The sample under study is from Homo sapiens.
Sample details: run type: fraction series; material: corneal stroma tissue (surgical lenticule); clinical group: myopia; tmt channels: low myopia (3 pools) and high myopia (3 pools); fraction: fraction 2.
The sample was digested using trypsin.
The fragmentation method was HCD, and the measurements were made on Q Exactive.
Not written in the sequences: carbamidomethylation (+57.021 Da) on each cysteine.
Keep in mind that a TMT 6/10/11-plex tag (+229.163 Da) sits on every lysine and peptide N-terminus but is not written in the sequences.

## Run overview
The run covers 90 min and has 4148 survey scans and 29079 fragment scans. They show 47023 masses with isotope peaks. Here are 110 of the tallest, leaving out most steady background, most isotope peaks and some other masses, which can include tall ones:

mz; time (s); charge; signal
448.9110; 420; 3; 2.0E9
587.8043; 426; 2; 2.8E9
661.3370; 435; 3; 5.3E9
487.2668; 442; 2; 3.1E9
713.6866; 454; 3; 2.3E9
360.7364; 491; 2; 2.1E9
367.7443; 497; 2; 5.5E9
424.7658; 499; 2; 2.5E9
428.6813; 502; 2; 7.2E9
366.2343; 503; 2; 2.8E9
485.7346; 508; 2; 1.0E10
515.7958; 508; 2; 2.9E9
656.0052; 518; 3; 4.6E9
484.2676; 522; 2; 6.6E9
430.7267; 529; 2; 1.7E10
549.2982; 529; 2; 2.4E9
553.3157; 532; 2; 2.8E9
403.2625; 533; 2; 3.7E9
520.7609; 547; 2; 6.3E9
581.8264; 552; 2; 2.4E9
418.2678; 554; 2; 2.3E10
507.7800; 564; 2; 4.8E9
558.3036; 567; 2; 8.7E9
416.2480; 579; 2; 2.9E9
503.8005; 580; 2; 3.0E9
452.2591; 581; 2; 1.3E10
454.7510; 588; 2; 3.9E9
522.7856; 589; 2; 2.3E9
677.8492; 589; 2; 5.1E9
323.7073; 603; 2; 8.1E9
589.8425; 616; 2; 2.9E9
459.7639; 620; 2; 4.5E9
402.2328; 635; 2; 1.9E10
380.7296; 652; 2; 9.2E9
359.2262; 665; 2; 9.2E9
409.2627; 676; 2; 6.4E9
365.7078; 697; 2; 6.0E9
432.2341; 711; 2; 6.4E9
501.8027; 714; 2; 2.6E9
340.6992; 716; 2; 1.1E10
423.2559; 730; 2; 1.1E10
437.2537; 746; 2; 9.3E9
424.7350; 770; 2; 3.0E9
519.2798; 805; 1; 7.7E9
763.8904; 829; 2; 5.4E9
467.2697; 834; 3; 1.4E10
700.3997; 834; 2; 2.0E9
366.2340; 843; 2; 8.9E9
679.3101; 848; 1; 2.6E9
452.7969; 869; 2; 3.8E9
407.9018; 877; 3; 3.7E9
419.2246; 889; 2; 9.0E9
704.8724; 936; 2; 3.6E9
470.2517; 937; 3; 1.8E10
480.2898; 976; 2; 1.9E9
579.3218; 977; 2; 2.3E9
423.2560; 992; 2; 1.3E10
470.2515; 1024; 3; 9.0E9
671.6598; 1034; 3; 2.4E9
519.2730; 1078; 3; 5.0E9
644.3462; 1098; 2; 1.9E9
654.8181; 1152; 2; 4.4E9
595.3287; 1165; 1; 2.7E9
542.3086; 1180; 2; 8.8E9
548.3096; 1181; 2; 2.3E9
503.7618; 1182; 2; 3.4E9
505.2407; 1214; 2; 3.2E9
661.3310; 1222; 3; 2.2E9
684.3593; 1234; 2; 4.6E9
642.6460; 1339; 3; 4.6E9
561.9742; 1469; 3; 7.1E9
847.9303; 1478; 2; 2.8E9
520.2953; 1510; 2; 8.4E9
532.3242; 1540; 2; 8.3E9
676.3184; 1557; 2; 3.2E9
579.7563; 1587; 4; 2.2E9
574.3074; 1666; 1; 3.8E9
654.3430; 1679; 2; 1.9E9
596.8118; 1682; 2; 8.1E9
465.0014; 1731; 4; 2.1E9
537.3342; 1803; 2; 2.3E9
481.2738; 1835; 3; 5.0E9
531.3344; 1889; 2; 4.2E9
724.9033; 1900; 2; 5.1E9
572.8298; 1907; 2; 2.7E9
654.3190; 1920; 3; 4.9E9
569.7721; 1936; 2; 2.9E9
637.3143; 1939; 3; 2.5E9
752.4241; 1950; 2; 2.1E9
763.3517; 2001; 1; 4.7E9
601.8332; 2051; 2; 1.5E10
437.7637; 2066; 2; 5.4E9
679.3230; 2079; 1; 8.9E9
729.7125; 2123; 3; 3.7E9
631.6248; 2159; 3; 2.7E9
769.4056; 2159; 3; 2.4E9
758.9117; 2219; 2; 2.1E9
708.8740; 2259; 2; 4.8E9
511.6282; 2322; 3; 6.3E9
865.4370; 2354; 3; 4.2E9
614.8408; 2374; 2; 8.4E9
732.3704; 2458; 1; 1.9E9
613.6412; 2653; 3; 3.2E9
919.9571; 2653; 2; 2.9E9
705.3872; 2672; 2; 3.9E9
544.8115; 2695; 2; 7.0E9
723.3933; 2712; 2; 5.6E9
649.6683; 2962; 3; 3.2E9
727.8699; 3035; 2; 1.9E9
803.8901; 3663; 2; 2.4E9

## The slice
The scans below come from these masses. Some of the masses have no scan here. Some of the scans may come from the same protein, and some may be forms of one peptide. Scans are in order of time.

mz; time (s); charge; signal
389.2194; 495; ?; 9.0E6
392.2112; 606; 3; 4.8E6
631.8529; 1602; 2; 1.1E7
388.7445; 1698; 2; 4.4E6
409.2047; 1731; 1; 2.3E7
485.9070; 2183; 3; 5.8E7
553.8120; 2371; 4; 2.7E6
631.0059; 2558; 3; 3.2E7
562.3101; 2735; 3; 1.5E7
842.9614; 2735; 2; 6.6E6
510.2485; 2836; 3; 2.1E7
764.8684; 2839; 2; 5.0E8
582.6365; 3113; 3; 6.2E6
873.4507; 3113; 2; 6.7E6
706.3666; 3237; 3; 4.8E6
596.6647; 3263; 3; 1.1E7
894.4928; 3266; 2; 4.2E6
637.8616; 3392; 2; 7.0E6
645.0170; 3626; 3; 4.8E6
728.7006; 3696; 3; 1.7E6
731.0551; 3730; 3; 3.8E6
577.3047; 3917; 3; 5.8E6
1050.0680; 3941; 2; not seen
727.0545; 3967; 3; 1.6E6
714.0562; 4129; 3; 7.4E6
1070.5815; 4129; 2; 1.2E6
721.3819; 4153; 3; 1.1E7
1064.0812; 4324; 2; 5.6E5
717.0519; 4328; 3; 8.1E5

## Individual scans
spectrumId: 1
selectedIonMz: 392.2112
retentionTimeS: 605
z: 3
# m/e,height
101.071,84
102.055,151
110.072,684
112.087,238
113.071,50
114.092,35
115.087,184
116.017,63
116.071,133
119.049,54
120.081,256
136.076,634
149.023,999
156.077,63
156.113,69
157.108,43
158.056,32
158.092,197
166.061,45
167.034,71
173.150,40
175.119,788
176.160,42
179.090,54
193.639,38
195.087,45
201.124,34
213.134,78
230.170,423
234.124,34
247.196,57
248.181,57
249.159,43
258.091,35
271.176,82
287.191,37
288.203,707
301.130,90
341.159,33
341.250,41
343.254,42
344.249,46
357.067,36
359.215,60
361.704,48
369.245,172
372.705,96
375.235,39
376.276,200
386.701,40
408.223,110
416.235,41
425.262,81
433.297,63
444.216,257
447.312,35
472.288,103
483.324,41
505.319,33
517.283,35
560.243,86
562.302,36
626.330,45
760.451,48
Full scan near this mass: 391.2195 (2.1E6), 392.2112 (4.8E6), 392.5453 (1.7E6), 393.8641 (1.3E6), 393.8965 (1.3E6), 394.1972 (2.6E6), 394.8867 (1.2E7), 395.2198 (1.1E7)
Ions assigned:
175.119: y1 +R
288.203: y2 +L
193.639: b1++ +R
483.324: b2 +P
386.701: b4++ +CE
444.216: b5++ +D
157.108: y1-H2O
158.092: y1-NH3
271.176: y2-NH3
626.330: b3-NH3
102.055: immonium E
112.087: immonium R-NH3
230.170: tag ion
Match: RPCEDLR
Assignment confidence: 98%
Other contenders: n/a
Protein: Phosphoinositide-3-kinase-interacting protein 1 (PIK3IP1, Q96FE7)

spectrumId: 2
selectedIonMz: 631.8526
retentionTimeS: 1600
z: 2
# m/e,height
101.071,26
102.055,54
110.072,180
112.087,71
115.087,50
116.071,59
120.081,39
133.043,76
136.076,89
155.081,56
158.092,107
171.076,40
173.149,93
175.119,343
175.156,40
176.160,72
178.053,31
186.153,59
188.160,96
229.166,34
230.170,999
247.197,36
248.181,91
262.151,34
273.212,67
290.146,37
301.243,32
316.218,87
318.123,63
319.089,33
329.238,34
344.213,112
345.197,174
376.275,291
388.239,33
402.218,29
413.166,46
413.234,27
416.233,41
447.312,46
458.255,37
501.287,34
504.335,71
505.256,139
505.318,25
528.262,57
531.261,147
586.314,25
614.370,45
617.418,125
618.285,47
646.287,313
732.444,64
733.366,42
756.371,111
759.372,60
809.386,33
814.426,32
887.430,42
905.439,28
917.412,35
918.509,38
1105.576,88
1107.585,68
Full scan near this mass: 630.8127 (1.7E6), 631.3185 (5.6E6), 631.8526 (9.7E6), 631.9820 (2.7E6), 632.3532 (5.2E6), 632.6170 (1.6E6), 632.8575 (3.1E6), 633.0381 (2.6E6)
Ions assigned:
376.275: y1 +K
504.335: y2 +Q
617.418: y3 +L
732.444: y4 +D
918.509: y6 +AD
345.197: b1 +D
416.233: b2 +A
531.261: b3 +D
646.287: b4 +D
759.372: b5 +L
887.430: b6 +Q
388.239: a2
101.071: immonium Q
230.170: tag ion
Match: DADDLQK
Assignment confidence: 99%
Other contenders: n/a
Protein: Apolipoprotein E (APOE, P02649)

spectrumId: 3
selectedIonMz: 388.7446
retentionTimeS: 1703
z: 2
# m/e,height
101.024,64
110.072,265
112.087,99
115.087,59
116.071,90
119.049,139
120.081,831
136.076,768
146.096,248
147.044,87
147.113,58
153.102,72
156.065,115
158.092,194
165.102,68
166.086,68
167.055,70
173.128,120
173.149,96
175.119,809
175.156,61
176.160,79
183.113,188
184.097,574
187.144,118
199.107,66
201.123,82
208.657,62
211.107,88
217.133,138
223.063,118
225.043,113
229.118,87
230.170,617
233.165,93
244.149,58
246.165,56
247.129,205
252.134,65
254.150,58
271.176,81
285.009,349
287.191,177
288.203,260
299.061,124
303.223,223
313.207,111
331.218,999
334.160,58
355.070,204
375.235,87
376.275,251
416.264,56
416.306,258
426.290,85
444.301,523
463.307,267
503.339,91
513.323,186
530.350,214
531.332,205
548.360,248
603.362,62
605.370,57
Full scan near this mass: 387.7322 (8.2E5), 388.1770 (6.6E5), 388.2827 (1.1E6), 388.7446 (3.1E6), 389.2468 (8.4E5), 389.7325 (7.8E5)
Ions assigned: nothing assigned
Match: unassigned

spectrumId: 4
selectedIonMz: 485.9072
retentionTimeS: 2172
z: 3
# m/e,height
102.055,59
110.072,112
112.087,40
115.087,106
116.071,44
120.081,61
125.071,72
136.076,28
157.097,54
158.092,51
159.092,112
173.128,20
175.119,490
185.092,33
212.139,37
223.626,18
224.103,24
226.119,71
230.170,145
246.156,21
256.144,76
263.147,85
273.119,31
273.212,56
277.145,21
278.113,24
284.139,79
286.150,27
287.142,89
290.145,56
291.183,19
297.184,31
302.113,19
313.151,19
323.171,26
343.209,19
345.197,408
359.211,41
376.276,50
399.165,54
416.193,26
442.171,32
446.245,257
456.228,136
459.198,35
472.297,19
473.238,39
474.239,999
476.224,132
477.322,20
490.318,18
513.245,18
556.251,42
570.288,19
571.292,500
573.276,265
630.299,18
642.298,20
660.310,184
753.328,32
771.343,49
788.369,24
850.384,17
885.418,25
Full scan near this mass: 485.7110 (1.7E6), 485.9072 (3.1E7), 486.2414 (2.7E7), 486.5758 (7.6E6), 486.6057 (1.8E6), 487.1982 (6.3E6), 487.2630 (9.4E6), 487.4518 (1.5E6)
Ions assigned:
175.119: y1 +R
290.145: y2 +D
476.224: y3 +W
573.276: y4 +P
287.142: y4++
660.310: y5 +S
788.369: y6 +Q
885.418: y7 +P
345.197: b1 +D
474.239: b2 +E
571.292: b3 +P
158.092: y1-NH3
273.119: y2-NH3
459.198: y3-NH3
642.298: y5-H2O
771.343: y6-NH3
456.228: b2-H2O
446.245: a2
157.097: int SP-CO
185.092: int SP
226.119: int PQ
256.144: int PW-CO
284.139: int PW
302.113: int WD
313.151: int PQS
323.171: int PPQ
399.165: int PWD
102.055: immonium E
112.087: immonium R-NH3
159.092: immonium W
230.170: tag ion
Match: DEPPQSPWDR
Assignment confidence: 99%
Other contenders: n/a
Protein: Apolipoprotein A-I (APOA1, P02647)

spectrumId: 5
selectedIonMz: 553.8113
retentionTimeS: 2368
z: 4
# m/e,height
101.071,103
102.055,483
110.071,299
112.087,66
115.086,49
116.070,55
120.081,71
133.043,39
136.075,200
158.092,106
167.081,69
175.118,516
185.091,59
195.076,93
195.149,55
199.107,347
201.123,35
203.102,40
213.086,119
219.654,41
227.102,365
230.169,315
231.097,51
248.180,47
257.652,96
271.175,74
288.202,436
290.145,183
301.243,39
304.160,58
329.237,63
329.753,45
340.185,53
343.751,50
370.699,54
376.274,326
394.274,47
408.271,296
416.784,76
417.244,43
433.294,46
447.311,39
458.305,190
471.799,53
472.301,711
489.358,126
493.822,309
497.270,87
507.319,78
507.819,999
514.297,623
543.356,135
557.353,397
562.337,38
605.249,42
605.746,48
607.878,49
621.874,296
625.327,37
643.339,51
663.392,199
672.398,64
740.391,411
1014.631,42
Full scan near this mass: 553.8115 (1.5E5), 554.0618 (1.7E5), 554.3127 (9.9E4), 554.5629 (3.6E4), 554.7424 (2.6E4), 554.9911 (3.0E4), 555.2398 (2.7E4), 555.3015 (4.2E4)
Ions assigned:
175.118: y1 +R
288.202: y2 +L
417.244: y3 +E
514.297: y4 +P
257.652: y4++
643.339: y5 +E
740.391: y6 +P
370.699: y6++
343.751: b2++ +KV
408.271: b3++ +E
472.301: b4++ +Q
1014.631: b5 +A
507.819: b5++
557.353: b6++ +V
621.874: b7++ +E
672.398: b8++ +T
158.092: y1-NH3
271.175: y2-NH3
497.270: y4-NH3
625.327: y5-H2O
663.392: b8-H2O++
199.107: int EP-CO
203.102: int ET-CO
213.086: int ET-H2O
227.102: int EP
231.097: int ET
340.185: int PEL
101.071: immonium Q
102.055: immonium E
112.087: immonium R-NH3
230.169: tag ion
Match: KVEQAVETEPEPELR
Assignment confidence: 99%
Other contenders: n/a
Protein: Apolipoprotein E (APOE, P02649)

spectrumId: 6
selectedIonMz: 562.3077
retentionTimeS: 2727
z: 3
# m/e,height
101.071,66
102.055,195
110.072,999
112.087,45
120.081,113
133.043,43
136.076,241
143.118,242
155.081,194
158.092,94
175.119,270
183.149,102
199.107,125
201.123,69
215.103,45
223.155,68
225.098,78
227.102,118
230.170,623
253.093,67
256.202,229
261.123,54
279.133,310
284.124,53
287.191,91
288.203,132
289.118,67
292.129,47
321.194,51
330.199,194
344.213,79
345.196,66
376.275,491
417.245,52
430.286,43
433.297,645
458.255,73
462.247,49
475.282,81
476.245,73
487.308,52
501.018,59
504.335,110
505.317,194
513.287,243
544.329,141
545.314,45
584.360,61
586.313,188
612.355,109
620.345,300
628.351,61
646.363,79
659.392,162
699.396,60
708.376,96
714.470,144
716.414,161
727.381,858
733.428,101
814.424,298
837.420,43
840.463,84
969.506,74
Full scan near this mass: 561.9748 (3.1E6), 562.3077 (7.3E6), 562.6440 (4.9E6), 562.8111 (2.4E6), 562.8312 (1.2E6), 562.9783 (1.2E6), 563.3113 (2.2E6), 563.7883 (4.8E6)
Ions assigned:
376.275: y1 +K
433.297: y2 +G
659.392: y4 +PE
330.199: y4++
716.414: y5 +G
287.191: b1 +G
513.287: b3 +PE
612.355: b4 +V
727.381: b5 +D
840.463: b6 +I
969.506: b7 +E
544.329: y3-H2O
545.314: y3-NH3
321.194: y4-H2O++
584.360: a4
284.124: int EGP
102.055: immonium E
230.170: tag ion
Match: GPEVDIEGPEGK
Assignment confidence: 99%
Other contenders: n/a
Protein: Neuroblast differentiation-associated protein AHNAK (AHNAK, Q09666)

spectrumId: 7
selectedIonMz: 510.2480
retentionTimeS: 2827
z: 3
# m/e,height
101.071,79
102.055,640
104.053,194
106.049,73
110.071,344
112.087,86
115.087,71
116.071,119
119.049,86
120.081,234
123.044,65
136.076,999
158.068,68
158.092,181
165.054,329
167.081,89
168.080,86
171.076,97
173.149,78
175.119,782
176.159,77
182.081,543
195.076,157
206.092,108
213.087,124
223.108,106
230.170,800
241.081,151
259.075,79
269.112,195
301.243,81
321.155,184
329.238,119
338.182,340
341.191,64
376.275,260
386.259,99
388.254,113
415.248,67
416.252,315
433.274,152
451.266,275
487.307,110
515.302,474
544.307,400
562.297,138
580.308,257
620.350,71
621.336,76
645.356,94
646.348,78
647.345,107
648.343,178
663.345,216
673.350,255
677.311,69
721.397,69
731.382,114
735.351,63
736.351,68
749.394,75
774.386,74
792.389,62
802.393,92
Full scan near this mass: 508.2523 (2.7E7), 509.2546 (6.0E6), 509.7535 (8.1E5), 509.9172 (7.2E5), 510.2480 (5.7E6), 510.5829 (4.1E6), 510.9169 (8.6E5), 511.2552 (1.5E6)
Ions assigned:
175.119: y1 +R
338.182: y2 +Y
451.266: y3 +L
580.308: y4 +E
416.252: b1 +W
544.307: b2 +Q
673.350: b3 +E
802.393: b4 +E
158.092: y1-NH3
321.155: y2-NH3
562.297: y4-H2O
663.345: y5-CH4SO
792.389: y6-CH4SO
388.254: a1
645.356: a3
101.071: immonium Q
102.055: immonium E
104.053: immonium M
112.087: immonium R-NH3
136.076: immonium Y
230.170: tag ion
Match: WQEEM(+15.99)ELYR
Assignment confidence: 99%
Other contenders: n/a
Protein: Apolipoprotein A-I (APOA1, P02647)

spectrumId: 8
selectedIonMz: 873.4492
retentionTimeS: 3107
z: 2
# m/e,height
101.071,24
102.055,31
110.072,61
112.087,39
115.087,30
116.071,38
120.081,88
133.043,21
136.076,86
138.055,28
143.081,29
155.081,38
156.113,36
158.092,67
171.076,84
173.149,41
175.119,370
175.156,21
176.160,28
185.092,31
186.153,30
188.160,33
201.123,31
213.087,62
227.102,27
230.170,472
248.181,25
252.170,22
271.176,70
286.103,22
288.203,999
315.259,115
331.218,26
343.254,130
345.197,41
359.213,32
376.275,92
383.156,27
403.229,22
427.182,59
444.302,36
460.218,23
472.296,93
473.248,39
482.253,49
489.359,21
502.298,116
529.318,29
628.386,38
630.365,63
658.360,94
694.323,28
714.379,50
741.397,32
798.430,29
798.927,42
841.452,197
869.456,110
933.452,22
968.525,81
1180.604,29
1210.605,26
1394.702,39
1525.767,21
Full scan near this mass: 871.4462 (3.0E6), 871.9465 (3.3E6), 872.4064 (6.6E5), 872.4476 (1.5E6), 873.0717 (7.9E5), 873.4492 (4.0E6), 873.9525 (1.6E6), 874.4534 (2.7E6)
Ions assigned:
175.119: y1 +R
288.203: y2 +I
403.229: y3 +D
502.298: y4 +V
714.379: y6 +PD
343.254: b1 +I
472.296: b2 +E
529.318: b3 +G
658.360: b4 +E
933.452: b6 +M(+15.99)Q
158.092: y1-NH3
271.176: y2-NH3
1210.605: y11-CH4SO
741.397: b5-CH4SO
869.456: b6-CH4SO
968.525: b7-CH4SO
1180.604: b9-CH4SO
1394.702: b11-CH4SO
315.259: a1
444.302: a2
630.365: a4
841.452: parent-CH4SO++
185.092: int PD-CO
213.087: int PD
427.182: int PDVD
101.071: immonium Q
102.055: immonium E
112.087: immonium R-NH3
230.170: tag ion
Match: IEGEM(+15.99)QVPDVDIR
Assignment confidence: 99%
Other contenders: n/a
Protein: Neuroblast differentiation-associated protein AHNAK (AHNAK, Q09666)

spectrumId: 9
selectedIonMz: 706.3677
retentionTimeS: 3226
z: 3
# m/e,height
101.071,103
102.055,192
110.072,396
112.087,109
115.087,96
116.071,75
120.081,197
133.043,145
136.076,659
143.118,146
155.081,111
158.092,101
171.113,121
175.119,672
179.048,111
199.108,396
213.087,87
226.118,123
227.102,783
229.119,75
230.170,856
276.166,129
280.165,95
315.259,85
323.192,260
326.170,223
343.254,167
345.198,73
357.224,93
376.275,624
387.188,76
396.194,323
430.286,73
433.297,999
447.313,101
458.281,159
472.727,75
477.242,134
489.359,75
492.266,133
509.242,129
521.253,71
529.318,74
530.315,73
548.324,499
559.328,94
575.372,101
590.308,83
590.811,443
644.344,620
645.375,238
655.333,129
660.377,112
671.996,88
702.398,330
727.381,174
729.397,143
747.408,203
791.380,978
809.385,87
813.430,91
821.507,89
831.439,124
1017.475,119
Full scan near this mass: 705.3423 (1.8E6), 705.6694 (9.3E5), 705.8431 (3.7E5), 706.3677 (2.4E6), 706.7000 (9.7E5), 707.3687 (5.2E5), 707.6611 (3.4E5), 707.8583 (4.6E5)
Ions assigned:
376.275: y1 +K
433.297: y2 +G
548.324: y3 +N(+0.98)
645.375: y4 +P
323.192: y4++
702.398: y5 +G
831.439: y6 +E
343.254: b1 +L
458.281: b2 +D
529.318: b3 +A
644.344: b4 +D
791.380: b5 +M(+15.99)
1017.475: b7 +PE
530.315: y3-H2O
813.430: y6-H2O
492.266: y8-H2O++
727.381: b5-CH4SO
315.259: a1
430.286: a2
326.170: int PEV
102.055: immonium E
230.170: tag ion
Match: LDADM(+15.99)PEVAVEGPN(+0.98)GK
Assignment confidence: 99%
Other contenders: n/a
Protein: Neuroblast differentiation-associated protein AHNAK (AHNAK, Q09666)

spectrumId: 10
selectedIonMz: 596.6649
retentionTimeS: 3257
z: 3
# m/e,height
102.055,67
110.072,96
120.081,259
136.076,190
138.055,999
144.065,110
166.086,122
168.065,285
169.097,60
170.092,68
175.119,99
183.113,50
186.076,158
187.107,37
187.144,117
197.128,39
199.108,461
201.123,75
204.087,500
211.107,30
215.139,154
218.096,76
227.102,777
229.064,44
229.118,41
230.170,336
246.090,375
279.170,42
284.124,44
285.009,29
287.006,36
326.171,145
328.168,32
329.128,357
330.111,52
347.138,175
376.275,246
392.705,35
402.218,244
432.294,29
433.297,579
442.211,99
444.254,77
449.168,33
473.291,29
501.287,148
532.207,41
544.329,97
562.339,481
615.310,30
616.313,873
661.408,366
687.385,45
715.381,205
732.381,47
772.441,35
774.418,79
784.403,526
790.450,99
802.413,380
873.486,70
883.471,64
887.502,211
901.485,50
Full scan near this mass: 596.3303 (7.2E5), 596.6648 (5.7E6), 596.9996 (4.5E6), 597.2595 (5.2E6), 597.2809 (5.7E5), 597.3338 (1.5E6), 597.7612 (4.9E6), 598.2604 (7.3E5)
Ions assigned:
376.275: y1 +K
433.297: y2 +G
562.339: y3 +E
661.408: y4 +V
790.450: y5 +E
887.502: y6 +P
444.254: y6++
402.218: b2 +GD
501.287: b3 +V
616.313: b4 +D
715.381: b5 +V
802.413: b6 +S
901.485: b7 +V
544.329: y3-H2O
772.441: y5-H2O
784.403: b6-H2O
883.471: b7-H2O
473.291: a3
687.385: a5
774.418: a6
873.486: a7
169.097: int VS-H2O
187.107: int VS
197.128: int VP
199.108: int PE-CO
201.123: int EV-CO
211.107: int EV-H2O
227.102: int PE
229.118: int EV
326.171: int VPE
102.055: immonium E
230.170: tag ion
Match: GDVDVSVPEVEGK
Assignment confidence: 99%
Other contenders: n/a
Protein: Neuroblast differentiation-associated protein AHNAK (AHNAK, Q09666)

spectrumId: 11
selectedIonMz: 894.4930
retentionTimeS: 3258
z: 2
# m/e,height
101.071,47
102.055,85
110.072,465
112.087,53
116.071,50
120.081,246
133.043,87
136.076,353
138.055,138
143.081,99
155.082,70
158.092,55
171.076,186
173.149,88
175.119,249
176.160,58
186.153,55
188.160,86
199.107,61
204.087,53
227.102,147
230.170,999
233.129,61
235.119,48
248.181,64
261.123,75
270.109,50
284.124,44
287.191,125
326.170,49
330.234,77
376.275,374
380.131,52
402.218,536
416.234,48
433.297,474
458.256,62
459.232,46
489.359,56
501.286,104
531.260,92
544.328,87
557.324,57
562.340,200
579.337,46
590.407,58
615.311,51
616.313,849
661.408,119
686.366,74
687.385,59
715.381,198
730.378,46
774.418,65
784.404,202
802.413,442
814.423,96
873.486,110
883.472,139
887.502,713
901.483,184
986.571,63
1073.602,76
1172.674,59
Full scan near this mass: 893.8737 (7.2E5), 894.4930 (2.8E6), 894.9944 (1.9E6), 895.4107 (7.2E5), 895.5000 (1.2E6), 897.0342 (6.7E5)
The same neutral mass as scan 10, at another charge and at about the same time. Shared peaks include scan 10's b5, b6, b7, y1, y2, y3, y4 and y6.
Ions assigned:
376.275: y1 +K
433.297: y2 +G
562.340: y3 +E
661.408: y4 +V
887.502: y6 +PE
986.571: y7 +V
1073.602: y8 +S
1172.674: y9 +V
287.191: b1 +G
402.218: b2 +D
501.286: b3 +V
616.313: b4 +D
715.381: b5 +V
802.413: b6 +S
901.483: b7 +V
544.328: y3-H2O
784.404: b6-H2O
883.472: b7-H2O
687.385: a5
774.418: a6
873.486: a7
199.107: int PE-CO
227.102: int PE
326.170: int VPE
102.055: immonium E
230.170: tag ion
Match: GDVDVSVPEVEGK
Assignment confidence: 99%
Other contenders: n/a
Protein: Neuroblast differentiation-associated protein AHNAK (AHNAK, Q09666)

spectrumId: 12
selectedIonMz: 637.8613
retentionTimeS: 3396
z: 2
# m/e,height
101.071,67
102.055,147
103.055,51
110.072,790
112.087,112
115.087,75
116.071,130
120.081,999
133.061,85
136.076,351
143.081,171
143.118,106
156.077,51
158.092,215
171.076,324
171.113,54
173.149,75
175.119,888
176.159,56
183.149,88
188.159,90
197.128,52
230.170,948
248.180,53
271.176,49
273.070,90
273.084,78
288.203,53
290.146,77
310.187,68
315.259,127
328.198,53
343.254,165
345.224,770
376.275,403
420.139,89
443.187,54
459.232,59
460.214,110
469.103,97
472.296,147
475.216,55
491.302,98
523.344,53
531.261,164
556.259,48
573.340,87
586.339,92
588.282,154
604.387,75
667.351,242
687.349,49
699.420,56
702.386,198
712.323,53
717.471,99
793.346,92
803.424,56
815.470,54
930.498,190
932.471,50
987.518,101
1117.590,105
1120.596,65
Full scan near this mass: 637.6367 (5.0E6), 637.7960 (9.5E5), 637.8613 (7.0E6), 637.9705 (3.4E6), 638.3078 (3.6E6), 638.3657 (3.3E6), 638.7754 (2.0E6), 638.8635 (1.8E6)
Ions assigned:
175.119: y1 +R
288.203: y2 +L
345.224: y3 +G
803.424: y7
932.471: y8 +E
343.254: b1 +L
472.296: b2 +E
573.340: b3 +T
702.386: b4 +E
815.470: b5 +L
930.498: b6 +D
987.518: b7 +G
158.092: y1-NH3
271.176: y2-NH3
328.198: y3-NH3
315.259: a1
102.055: immonium E
112.087: immonium R-NH3
230.170: tag ion
Match: LETELDGLR
Assignment confidence: 99%
Other contenders: n/a
Protein: 3-hydroxyanthranilate 3,4-dioxygenase (HAAO, P46952)

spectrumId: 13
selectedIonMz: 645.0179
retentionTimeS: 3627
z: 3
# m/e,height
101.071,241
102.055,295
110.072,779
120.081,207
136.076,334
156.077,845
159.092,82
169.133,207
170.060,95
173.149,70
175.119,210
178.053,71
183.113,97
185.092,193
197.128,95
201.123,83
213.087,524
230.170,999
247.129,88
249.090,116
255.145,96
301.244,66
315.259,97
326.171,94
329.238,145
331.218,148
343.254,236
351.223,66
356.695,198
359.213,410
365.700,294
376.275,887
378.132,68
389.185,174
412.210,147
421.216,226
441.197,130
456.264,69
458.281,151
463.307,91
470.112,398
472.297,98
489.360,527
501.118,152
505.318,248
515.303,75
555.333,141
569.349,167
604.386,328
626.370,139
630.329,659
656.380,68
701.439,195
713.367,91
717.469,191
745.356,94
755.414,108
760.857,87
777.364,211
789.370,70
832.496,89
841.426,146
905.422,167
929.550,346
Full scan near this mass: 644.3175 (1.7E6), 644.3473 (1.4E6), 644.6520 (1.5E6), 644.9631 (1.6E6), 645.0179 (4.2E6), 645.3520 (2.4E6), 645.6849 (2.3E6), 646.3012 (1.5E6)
Ions assigned:
376.275: y1 +K
489.360: y2 +I
604.386: y3 +D
717.469: y4 +L
832.496: y5 +D
929.550: y6 +P
329.238: b1 +V
458.281: b2 +E
515.303: b3 +G
630.329: b4 +D
777.364: b5 +M(+15.99)
905.422: b6 +Q
713.367: b5-CH4SO
841.426: b6-CH4SO
301.244: a1
326.171: int PDL
441.197: int PDLD
101.071: immonium Q
102.055: immonium E
230.170: tag ion
Match: VEGDM(+15.99)QVPDLDIK
Assignment confidence: 99%
Other contenders: n/a
Protein: Neuroblast differentiation-associated protein AHNAK (AHNAK, Q09666)

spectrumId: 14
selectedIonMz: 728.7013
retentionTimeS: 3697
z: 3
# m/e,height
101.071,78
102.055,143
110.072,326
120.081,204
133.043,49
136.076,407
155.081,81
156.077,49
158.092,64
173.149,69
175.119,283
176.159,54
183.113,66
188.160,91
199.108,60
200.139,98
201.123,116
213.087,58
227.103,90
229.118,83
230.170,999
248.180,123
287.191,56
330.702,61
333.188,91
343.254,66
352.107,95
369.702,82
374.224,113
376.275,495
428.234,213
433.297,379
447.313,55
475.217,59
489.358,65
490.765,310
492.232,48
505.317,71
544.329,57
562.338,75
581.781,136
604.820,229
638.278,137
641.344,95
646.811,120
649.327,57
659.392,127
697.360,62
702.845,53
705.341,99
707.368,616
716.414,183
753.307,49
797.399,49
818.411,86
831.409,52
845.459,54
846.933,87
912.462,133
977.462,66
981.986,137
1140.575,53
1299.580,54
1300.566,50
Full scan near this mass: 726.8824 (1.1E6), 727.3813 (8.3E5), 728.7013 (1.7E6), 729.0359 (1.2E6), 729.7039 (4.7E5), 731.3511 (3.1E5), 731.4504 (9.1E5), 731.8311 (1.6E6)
Ions assigned:
376.275: y1 +K
433.297: y2 +G
562.338: y3 +E
659.392: y4 +P
716.414: y5 +G
845.459: y6 +E
604.820: y9++ +ID(+21.98)I
797.399: y13++
846.933: y14++ +V
492.232: b2 +M(+15.99)D
705.341: b4 +VN
544.329: y3-H2O
428.234: b2-CH4SO
641.344: b4-CH4SO
912.462: b7-CH4SO
707.368: parent-CH4SO+++
102.055: immonium E
230.170: tag ion
Match: M(+15.99)DVNVGDIDIEGPEGK and a sodium ion in place of a proton (+21.982 Da), position not fixed by the fragments
Assignment confidence: 90%
Other contenders: n/a
Protein: Neuroblast differentiation-associated protein AHNAK (AHNAK, Q09666)

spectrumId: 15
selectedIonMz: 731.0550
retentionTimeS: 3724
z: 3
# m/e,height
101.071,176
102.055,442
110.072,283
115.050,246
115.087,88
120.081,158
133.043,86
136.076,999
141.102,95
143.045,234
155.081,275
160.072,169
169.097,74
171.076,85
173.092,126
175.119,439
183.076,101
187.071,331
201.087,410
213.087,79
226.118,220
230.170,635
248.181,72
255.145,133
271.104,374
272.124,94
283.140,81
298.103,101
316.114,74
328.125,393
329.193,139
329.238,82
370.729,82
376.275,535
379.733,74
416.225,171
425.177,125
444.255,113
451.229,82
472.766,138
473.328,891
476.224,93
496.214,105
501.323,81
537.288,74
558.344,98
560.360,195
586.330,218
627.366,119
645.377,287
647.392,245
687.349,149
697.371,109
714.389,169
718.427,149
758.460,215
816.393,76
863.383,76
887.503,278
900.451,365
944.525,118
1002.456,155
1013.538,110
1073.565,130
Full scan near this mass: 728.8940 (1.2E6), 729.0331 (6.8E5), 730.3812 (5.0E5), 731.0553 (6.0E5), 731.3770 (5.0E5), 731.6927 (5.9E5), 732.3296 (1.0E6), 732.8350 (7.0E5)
Ions assigned:
376.275: y1 +K
473.328: y2 +P
560.360: y3 +S
647.392: y4 +S
718.427: y5 +A
501.323: b3 +ASL
558.344: b4 +G
645.377: b5 +S
758.460: b6 +L
887.503: b7 +E
944.525: b8 +G
1073.565: b9 +E
627.366: b5-H2O
272.124: int AEA
298.103: int EGE-H2O
316.114: int EGE
102.055: immonium E
230.170: tag ion
Match: ASLGSLEGEAEAEASSPK
Assignment confidence: 99%
Other contenders: n/a
Protein: Neuroblast differentiation-associated protein AHNAK (AHNAK, Q09666)

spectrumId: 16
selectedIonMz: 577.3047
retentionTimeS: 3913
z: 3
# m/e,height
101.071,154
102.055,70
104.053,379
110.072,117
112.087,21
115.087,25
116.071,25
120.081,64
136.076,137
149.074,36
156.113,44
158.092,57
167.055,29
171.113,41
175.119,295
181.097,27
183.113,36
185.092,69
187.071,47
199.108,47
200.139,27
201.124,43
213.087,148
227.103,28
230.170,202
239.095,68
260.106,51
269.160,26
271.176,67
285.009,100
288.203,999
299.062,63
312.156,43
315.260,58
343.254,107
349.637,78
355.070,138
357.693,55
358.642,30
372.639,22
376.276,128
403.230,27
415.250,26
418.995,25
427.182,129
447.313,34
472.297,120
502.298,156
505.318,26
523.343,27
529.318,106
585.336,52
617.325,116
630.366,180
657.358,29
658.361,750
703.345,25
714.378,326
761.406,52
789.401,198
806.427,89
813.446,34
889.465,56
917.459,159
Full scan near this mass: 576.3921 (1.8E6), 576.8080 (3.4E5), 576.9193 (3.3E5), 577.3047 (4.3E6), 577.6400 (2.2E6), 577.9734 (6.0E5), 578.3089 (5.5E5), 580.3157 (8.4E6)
Relative to scan 8, the neutral mass is about 15.99 Da lighter. Recurring here: that scan's b2, b3, b4, y1, y2, y3, y4 and y6. Moved by the same mass: scan 8's b6 to 917.459.
Ions assigned:
175.119: y1 +R
288.203: y2 +I
403.230: y3 +D
502.298: y4 +V
617.325: y5 +D
714.378: y6 +P
357.693: y6++
813.446: y7 +V
343.254: b1 +I
472.297: b2 +E
529.318: b3 +G
658.361: b4 +E
789.401: b5 +M
917.459: b6 +Q
158.092: y1-NH3
271.176: y2-NH3
315.260: a1
630.366: a4
761.406: a5
889.465: a6
185.092: int PD-CO
187.071: int EG
213.087: int PD
260.106: int MQ
312.156: int VPD
427.182: int PDVD
101.071: immonium Q
102.055: immonium E
104.053: immonium M
112.087: immonium R-NH3
230.170: tag ion
Match: IEGEMQVPDVDIR
Assignment confidence: 99%
Other contenders: n/a
Protein: Neuroblast differentiation-associated protein AHNAK (AHNAK, Q09666)

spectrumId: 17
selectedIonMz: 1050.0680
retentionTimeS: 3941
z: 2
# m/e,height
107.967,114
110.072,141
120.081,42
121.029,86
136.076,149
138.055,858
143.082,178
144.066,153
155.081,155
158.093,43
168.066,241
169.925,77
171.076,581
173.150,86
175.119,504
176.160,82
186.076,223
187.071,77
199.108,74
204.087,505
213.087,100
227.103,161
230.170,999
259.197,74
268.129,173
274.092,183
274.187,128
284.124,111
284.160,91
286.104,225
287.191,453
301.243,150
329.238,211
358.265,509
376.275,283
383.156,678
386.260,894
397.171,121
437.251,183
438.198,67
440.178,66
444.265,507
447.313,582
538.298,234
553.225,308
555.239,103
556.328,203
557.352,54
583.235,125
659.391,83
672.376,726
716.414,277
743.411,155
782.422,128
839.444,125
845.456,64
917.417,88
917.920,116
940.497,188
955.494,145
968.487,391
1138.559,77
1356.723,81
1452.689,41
Ions assigned:
376.275: y1 +K
447.313: y2 +A
659.391: y4 +PD
716.414: y5 +G
845.456: y6 +E
1356.723: y11
329.238: b1 +V
444.265: b2 +D
557.352: b3 +I
672.376: b4 +D
743.411: b5 +A
955.494: b7 +PD
358.265: y1-H2O
301.243: a1
284.124: int DAP
230.170: tag ion
Match: VDIDAPDVSIEGPDAK
Assignment confidence: 99%
Other contenders: n/a
Protein: Neuroblast differentiation-associated protein AHNAK (AHNAK, Q09666)

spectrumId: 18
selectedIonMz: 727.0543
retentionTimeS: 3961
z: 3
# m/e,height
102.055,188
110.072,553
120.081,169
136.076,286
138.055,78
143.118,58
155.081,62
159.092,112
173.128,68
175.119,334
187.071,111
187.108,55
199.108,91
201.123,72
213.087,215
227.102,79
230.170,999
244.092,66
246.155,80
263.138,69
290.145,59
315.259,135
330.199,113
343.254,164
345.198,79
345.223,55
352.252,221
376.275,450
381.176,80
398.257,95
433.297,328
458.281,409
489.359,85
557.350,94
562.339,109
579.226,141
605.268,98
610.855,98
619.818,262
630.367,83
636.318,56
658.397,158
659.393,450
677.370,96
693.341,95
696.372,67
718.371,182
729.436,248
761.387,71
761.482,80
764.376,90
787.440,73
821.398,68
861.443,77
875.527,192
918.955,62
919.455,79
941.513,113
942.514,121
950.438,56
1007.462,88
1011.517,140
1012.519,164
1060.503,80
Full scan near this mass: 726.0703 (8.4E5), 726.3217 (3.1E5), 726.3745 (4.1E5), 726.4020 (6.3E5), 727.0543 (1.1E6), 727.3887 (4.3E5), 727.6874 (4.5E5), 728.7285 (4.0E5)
Ions assigned:
376.275: y1 +K
433.297: y2 +G
562.339: y3 +E
659.393: y4 +P
330.199: y4++
761.387: y12++
861.443: y14++ +VT
918.955: y15++ +D
343.254: b1 +I
458.281: b2 +D
557.350: b3 +V
658.397: b4 +T
729.436: b5 +A
941.513: b7 +PD
315.259: a1
102.055: immonium E
230.170: tag ion
919.455: y15++ isotope
942.514: b7 isotope
Match: IDVTAPDVSIEEPEGK with a sodium ion in place of a proton (+21.982 Da); the site is not settled
Assignment confidence: 90%
Other contenders: n/a
Protein: Neuroblast differentiation-associated protein AHNAK (AHNAK, Q09666)

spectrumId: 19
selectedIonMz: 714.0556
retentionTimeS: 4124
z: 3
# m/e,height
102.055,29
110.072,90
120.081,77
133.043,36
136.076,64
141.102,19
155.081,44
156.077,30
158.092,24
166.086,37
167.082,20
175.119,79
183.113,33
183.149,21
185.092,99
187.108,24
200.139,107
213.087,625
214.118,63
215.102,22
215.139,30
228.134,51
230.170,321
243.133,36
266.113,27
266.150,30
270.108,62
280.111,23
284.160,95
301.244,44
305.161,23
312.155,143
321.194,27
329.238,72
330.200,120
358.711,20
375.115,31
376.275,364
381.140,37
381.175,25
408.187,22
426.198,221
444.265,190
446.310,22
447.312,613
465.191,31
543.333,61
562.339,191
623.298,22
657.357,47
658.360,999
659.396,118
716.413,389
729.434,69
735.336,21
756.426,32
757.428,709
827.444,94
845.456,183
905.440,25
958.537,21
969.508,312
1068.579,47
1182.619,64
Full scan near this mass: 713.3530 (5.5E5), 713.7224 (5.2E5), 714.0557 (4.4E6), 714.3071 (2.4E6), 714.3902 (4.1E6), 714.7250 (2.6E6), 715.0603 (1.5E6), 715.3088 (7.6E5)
Ions assigned:
376.275: y1 +K
447.312: y2 +A
562.339: y3 +D
659.396: y4 +P
330.200: y4++
716.413: y5 +G
358.711: y5++
845.456: y6 +E
958.537: y7 +I
329.238: b1 +V
444.265: b2 +D
543.333: b3 +V
658.360: b4 +D
757.428: b5 +V
969.508: b7 +PD
1068.579: b8 +V
1182.619: b9 +N
321.194: y4-H2O++
827.444: y6-H2O
301.244: a1
729.434: a5
155.081: int GP
185.092: int PD-CO
187.108: int DV-CO
200.139: int NI-CO
213.087: int PD
214.118: int VN
215.102: int DV
215.139: int IE-CO
228.134: int NI
243.133: int IE
270.108: int GPD
312.155: int DVP
426.198: int PDVN
102.055: immonium E
230.170: tag ion
Match: VDVDVPDVNIEGPDAK
Assignment confidence: 99%
Other contenders: n/a
Protein: Neuroblast differentiation-associated protein AHNAK (AHNAK, Q09666)

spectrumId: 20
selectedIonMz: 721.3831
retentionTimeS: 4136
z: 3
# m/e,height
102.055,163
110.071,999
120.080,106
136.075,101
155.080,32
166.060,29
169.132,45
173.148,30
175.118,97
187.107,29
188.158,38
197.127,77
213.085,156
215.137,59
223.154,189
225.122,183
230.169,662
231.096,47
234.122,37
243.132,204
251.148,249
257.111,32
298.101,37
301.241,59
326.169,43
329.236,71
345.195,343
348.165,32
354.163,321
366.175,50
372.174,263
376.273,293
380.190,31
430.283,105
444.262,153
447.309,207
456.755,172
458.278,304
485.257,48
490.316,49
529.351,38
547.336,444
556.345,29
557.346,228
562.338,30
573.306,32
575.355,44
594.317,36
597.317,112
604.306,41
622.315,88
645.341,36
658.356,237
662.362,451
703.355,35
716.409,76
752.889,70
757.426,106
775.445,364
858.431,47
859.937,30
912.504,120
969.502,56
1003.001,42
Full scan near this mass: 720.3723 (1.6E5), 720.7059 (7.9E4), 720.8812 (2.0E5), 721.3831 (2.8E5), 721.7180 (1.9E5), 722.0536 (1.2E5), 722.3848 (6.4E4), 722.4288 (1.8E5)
Against scan 19, this peptide measures about 21.98 Da heavier. Recurring here: scan 19's b2, b4, b5, b7, y1, y2, y3 and y5.
Ions assigned:
376.273: y1 +K
447.309: y2 +A
562.338: y3 +D
716.409: y5 +GP
597.317: y9++
703.355: y11++ +PD
752.889: y12++ +V
859.937: y14++ +VD
329.236: b1 +V
444.262: b2 +D
658.356: b4 +VD
757.426: b5 +V
969.502: b7 +PD
430.283: y2-NH3
301.241: a1
230.169: tag ion
Match: VDVDVPDVNIEGPDAK, carrying a sodium ion in place of a proton (+21.982 Da) at an undetermined site
Assignment confidence: 90%
Other contenders: n/a
Protein: Neuroblast differentiation-associated protein AHNAK (AHNAK, Q09666)

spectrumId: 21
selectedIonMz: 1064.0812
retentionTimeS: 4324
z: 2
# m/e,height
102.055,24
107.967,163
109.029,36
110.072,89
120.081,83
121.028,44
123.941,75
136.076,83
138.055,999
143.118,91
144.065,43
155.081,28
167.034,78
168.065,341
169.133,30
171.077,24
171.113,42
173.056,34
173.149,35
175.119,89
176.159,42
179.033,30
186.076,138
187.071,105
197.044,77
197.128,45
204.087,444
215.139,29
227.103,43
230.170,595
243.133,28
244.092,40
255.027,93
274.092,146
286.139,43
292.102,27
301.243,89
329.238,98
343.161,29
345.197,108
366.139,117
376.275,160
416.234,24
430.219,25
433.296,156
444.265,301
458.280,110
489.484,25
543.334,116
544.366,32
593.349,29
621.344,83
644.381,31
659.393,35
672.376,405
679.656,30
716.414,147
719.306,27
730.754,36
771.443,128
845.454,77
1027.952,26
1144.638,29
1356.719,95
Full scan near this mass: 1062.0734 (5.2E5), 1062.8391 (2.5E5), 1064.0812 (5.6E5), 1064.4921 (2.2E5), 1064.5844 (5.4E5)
Ions assigned:
376.275: y1 +K
433.296: y2 +G
659.393: y4 +PE
716.414: y5 +G
845.454: y6 +E
1144.638: y9 +VSL
1356.719: y11 +PD
329.238: b1 +V
444.265: b2 +D
543.334: b3 +V
672.376: b4 +E
771.443: b5 +V
301.243: a1
644.381: a4
102.055: immonium E
230.170: tag ion
Match: VDVEVPDVSLEGPEGK
Assignment confidence: 99%
Other contenders: n/a
Protein: Neuroblast differentiation-associated protein AHNAK (AHNAK, Q09666)

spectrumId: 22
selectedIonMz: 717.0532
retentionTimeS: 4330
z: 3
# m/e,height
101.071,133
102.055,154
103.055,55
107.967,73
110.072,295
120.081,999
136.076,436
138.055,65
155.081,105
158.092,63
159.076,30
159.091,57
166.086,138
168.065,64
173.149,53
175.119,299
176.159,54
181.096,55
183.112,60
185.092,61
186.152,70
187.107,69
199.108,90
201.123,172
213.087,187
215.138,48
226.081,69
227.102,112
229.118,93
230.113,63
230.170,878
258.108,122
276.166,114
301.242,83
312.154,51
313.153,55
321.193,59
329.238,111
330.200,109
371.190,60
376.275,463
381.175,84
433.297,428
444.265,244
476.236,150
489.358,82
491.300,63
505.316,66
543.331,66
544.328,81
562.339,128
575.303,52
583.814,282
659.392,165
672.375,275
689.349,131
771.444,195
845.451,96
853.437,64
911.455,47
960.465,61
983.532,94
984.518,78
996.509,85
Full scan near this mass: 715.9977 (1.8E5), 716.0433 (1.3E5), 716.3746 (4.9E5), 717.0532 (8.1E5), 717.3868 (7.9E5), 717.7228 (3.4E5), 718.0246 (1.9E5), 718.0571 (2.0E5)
Against scan 21, this peptide measures about 21.99 Da heavier. Recurring here: that scan's b1, b2, b3, b4, b5, y1, y2 and y4.
Ions assigned:
376.275: y1 +K
433.297: y2 +G
562.339: y3 +E
659.392: y4 +P
330.200: y4++
583.814: y9++
853.437: y14++
329.238: b1 +V
444.265: b2 +D
543.331: b3 +V
672.375: b4 +E
771.444: b5 +V
983.532: b7 +PD
544.328: y3-H2O
321.193: y4-H2O++
575.303: y9-NH3++
301.242: a1
312.154: int VPD
102.055: immonium E
230.170: tag ion
Match: VDVEVPDVSLEGPEGK + a sodium ion in place of a proton (+21.982 Da) (site open)
Assignment confidence: 90%
Other contenders: n/a
Protein: Neuroblast differentiation-associated protein AHNAK (AHNAK, Q09666)

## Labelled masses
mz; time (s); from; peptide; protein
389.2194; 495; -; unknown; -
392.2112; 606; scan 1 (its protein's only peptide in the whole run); RPCEDLR; PIK3IP1 (rests on one peptide)
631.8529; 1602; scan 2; DADDLQK; APOE
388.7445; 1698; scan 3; unknown; -
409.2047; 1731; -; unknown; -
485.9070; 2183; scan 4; DEPPQSPWDR; APOA1
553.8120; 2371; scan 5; KVEQAVETEPEPELR; APOE
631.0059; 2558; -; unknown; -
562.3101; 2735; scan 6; GPEVDIEGPEGK; AHNAK
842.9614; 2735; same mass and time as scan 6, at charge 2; GPEVDIEGPEGK; AHNAK
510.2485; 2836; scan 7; WQEEM(+15.99)ELYR; APOA1
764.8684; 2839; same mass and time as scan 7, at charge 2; WQEEM(+15.99)ELYR; APOA1
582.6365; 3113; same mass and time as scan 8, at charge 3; IEGEM(+15.99)QVPDVDIR; AHNAK
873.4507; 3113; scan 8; IEGEM(+15.99)QVPDVDIR; AHNAK
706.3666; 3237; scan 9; LDADM(+15.99)PEVAVEGPN(+0.98)GK; AHNAK
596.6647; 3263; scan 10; GDVDVSVPEVEGK; AHNAK
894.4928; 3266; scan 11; GDVDVSVPEVEGK; AHNAK
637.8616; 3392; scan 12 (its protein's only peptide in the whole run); LETELDGLR; HAAO (rests on one peptide)
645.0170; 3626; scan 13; VEGDM(+15.99)QVPDLDIK; AHNAK
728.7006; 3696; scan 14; M(+15.99)DVNVGDIDIEGPEGK with a sodium ion in place of a proton (+21.982 Da) (unlocalised); AHNAK
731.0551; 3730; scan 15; ASLGSLEGEAEAEASSPK; AHNAK
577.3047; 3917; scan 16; IEGEMQVPDVDIR; AHNAK
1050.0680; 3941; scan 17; VDIDAPDVSIEGPDAK; AHNAK
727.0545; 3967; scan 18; IDVTAPDVSIEEPEGK, carrying a sodium ion in place of a proton (+21.982 Da) at an undetermined site; AHNAK
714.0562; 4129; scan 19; VDVDVPDVNIEGPDAK; AHNAK
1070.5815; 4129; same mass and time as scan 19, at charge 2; VDVDVPDVNIEGPDAK; AHNAK
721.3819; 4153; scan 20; VDVDVPDVNIEGPDAK + a sodium ion in place of a proton (+21.982 Da) (site open); AHNAK
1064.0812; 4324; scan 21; VDVEVPDVSLEGPEGK; AHNAK
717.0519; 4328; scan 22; VDVEVPDVSLEGPEGK and a sodium ion in place of a proton (+21.982 Da), position not fixed by the fragments; AHNAK

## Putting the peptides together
- Scans 2 and 5: 2 peptides of Apolipoprotein E (APOE, P02649). These scans cover residues 19-33 and 169-175 of its 317 residues.
- Scans 4 and 7: 2 peptides of Apolipoprotein A-I (APOA1, P02647). These scans cover residues 25-34 and 132-140 of its 267 residues.
- Scans 6, 8, 9, 10, 11, 13, 14, 15, 16, 17, 18, 19, 20, 21 and 22: 11 peptides of Neuroblast differentiation-associated protein AHNAK (AHNAK, Q09666). These scans cover residues 785-800, 1092-1104, 1290-1305, 1620-1635, 2353-2368, 2469-2481, 3186-3201, 3898-3910, 4352-4367, 4490-4501 and 5748-5765 of its 5890 residues.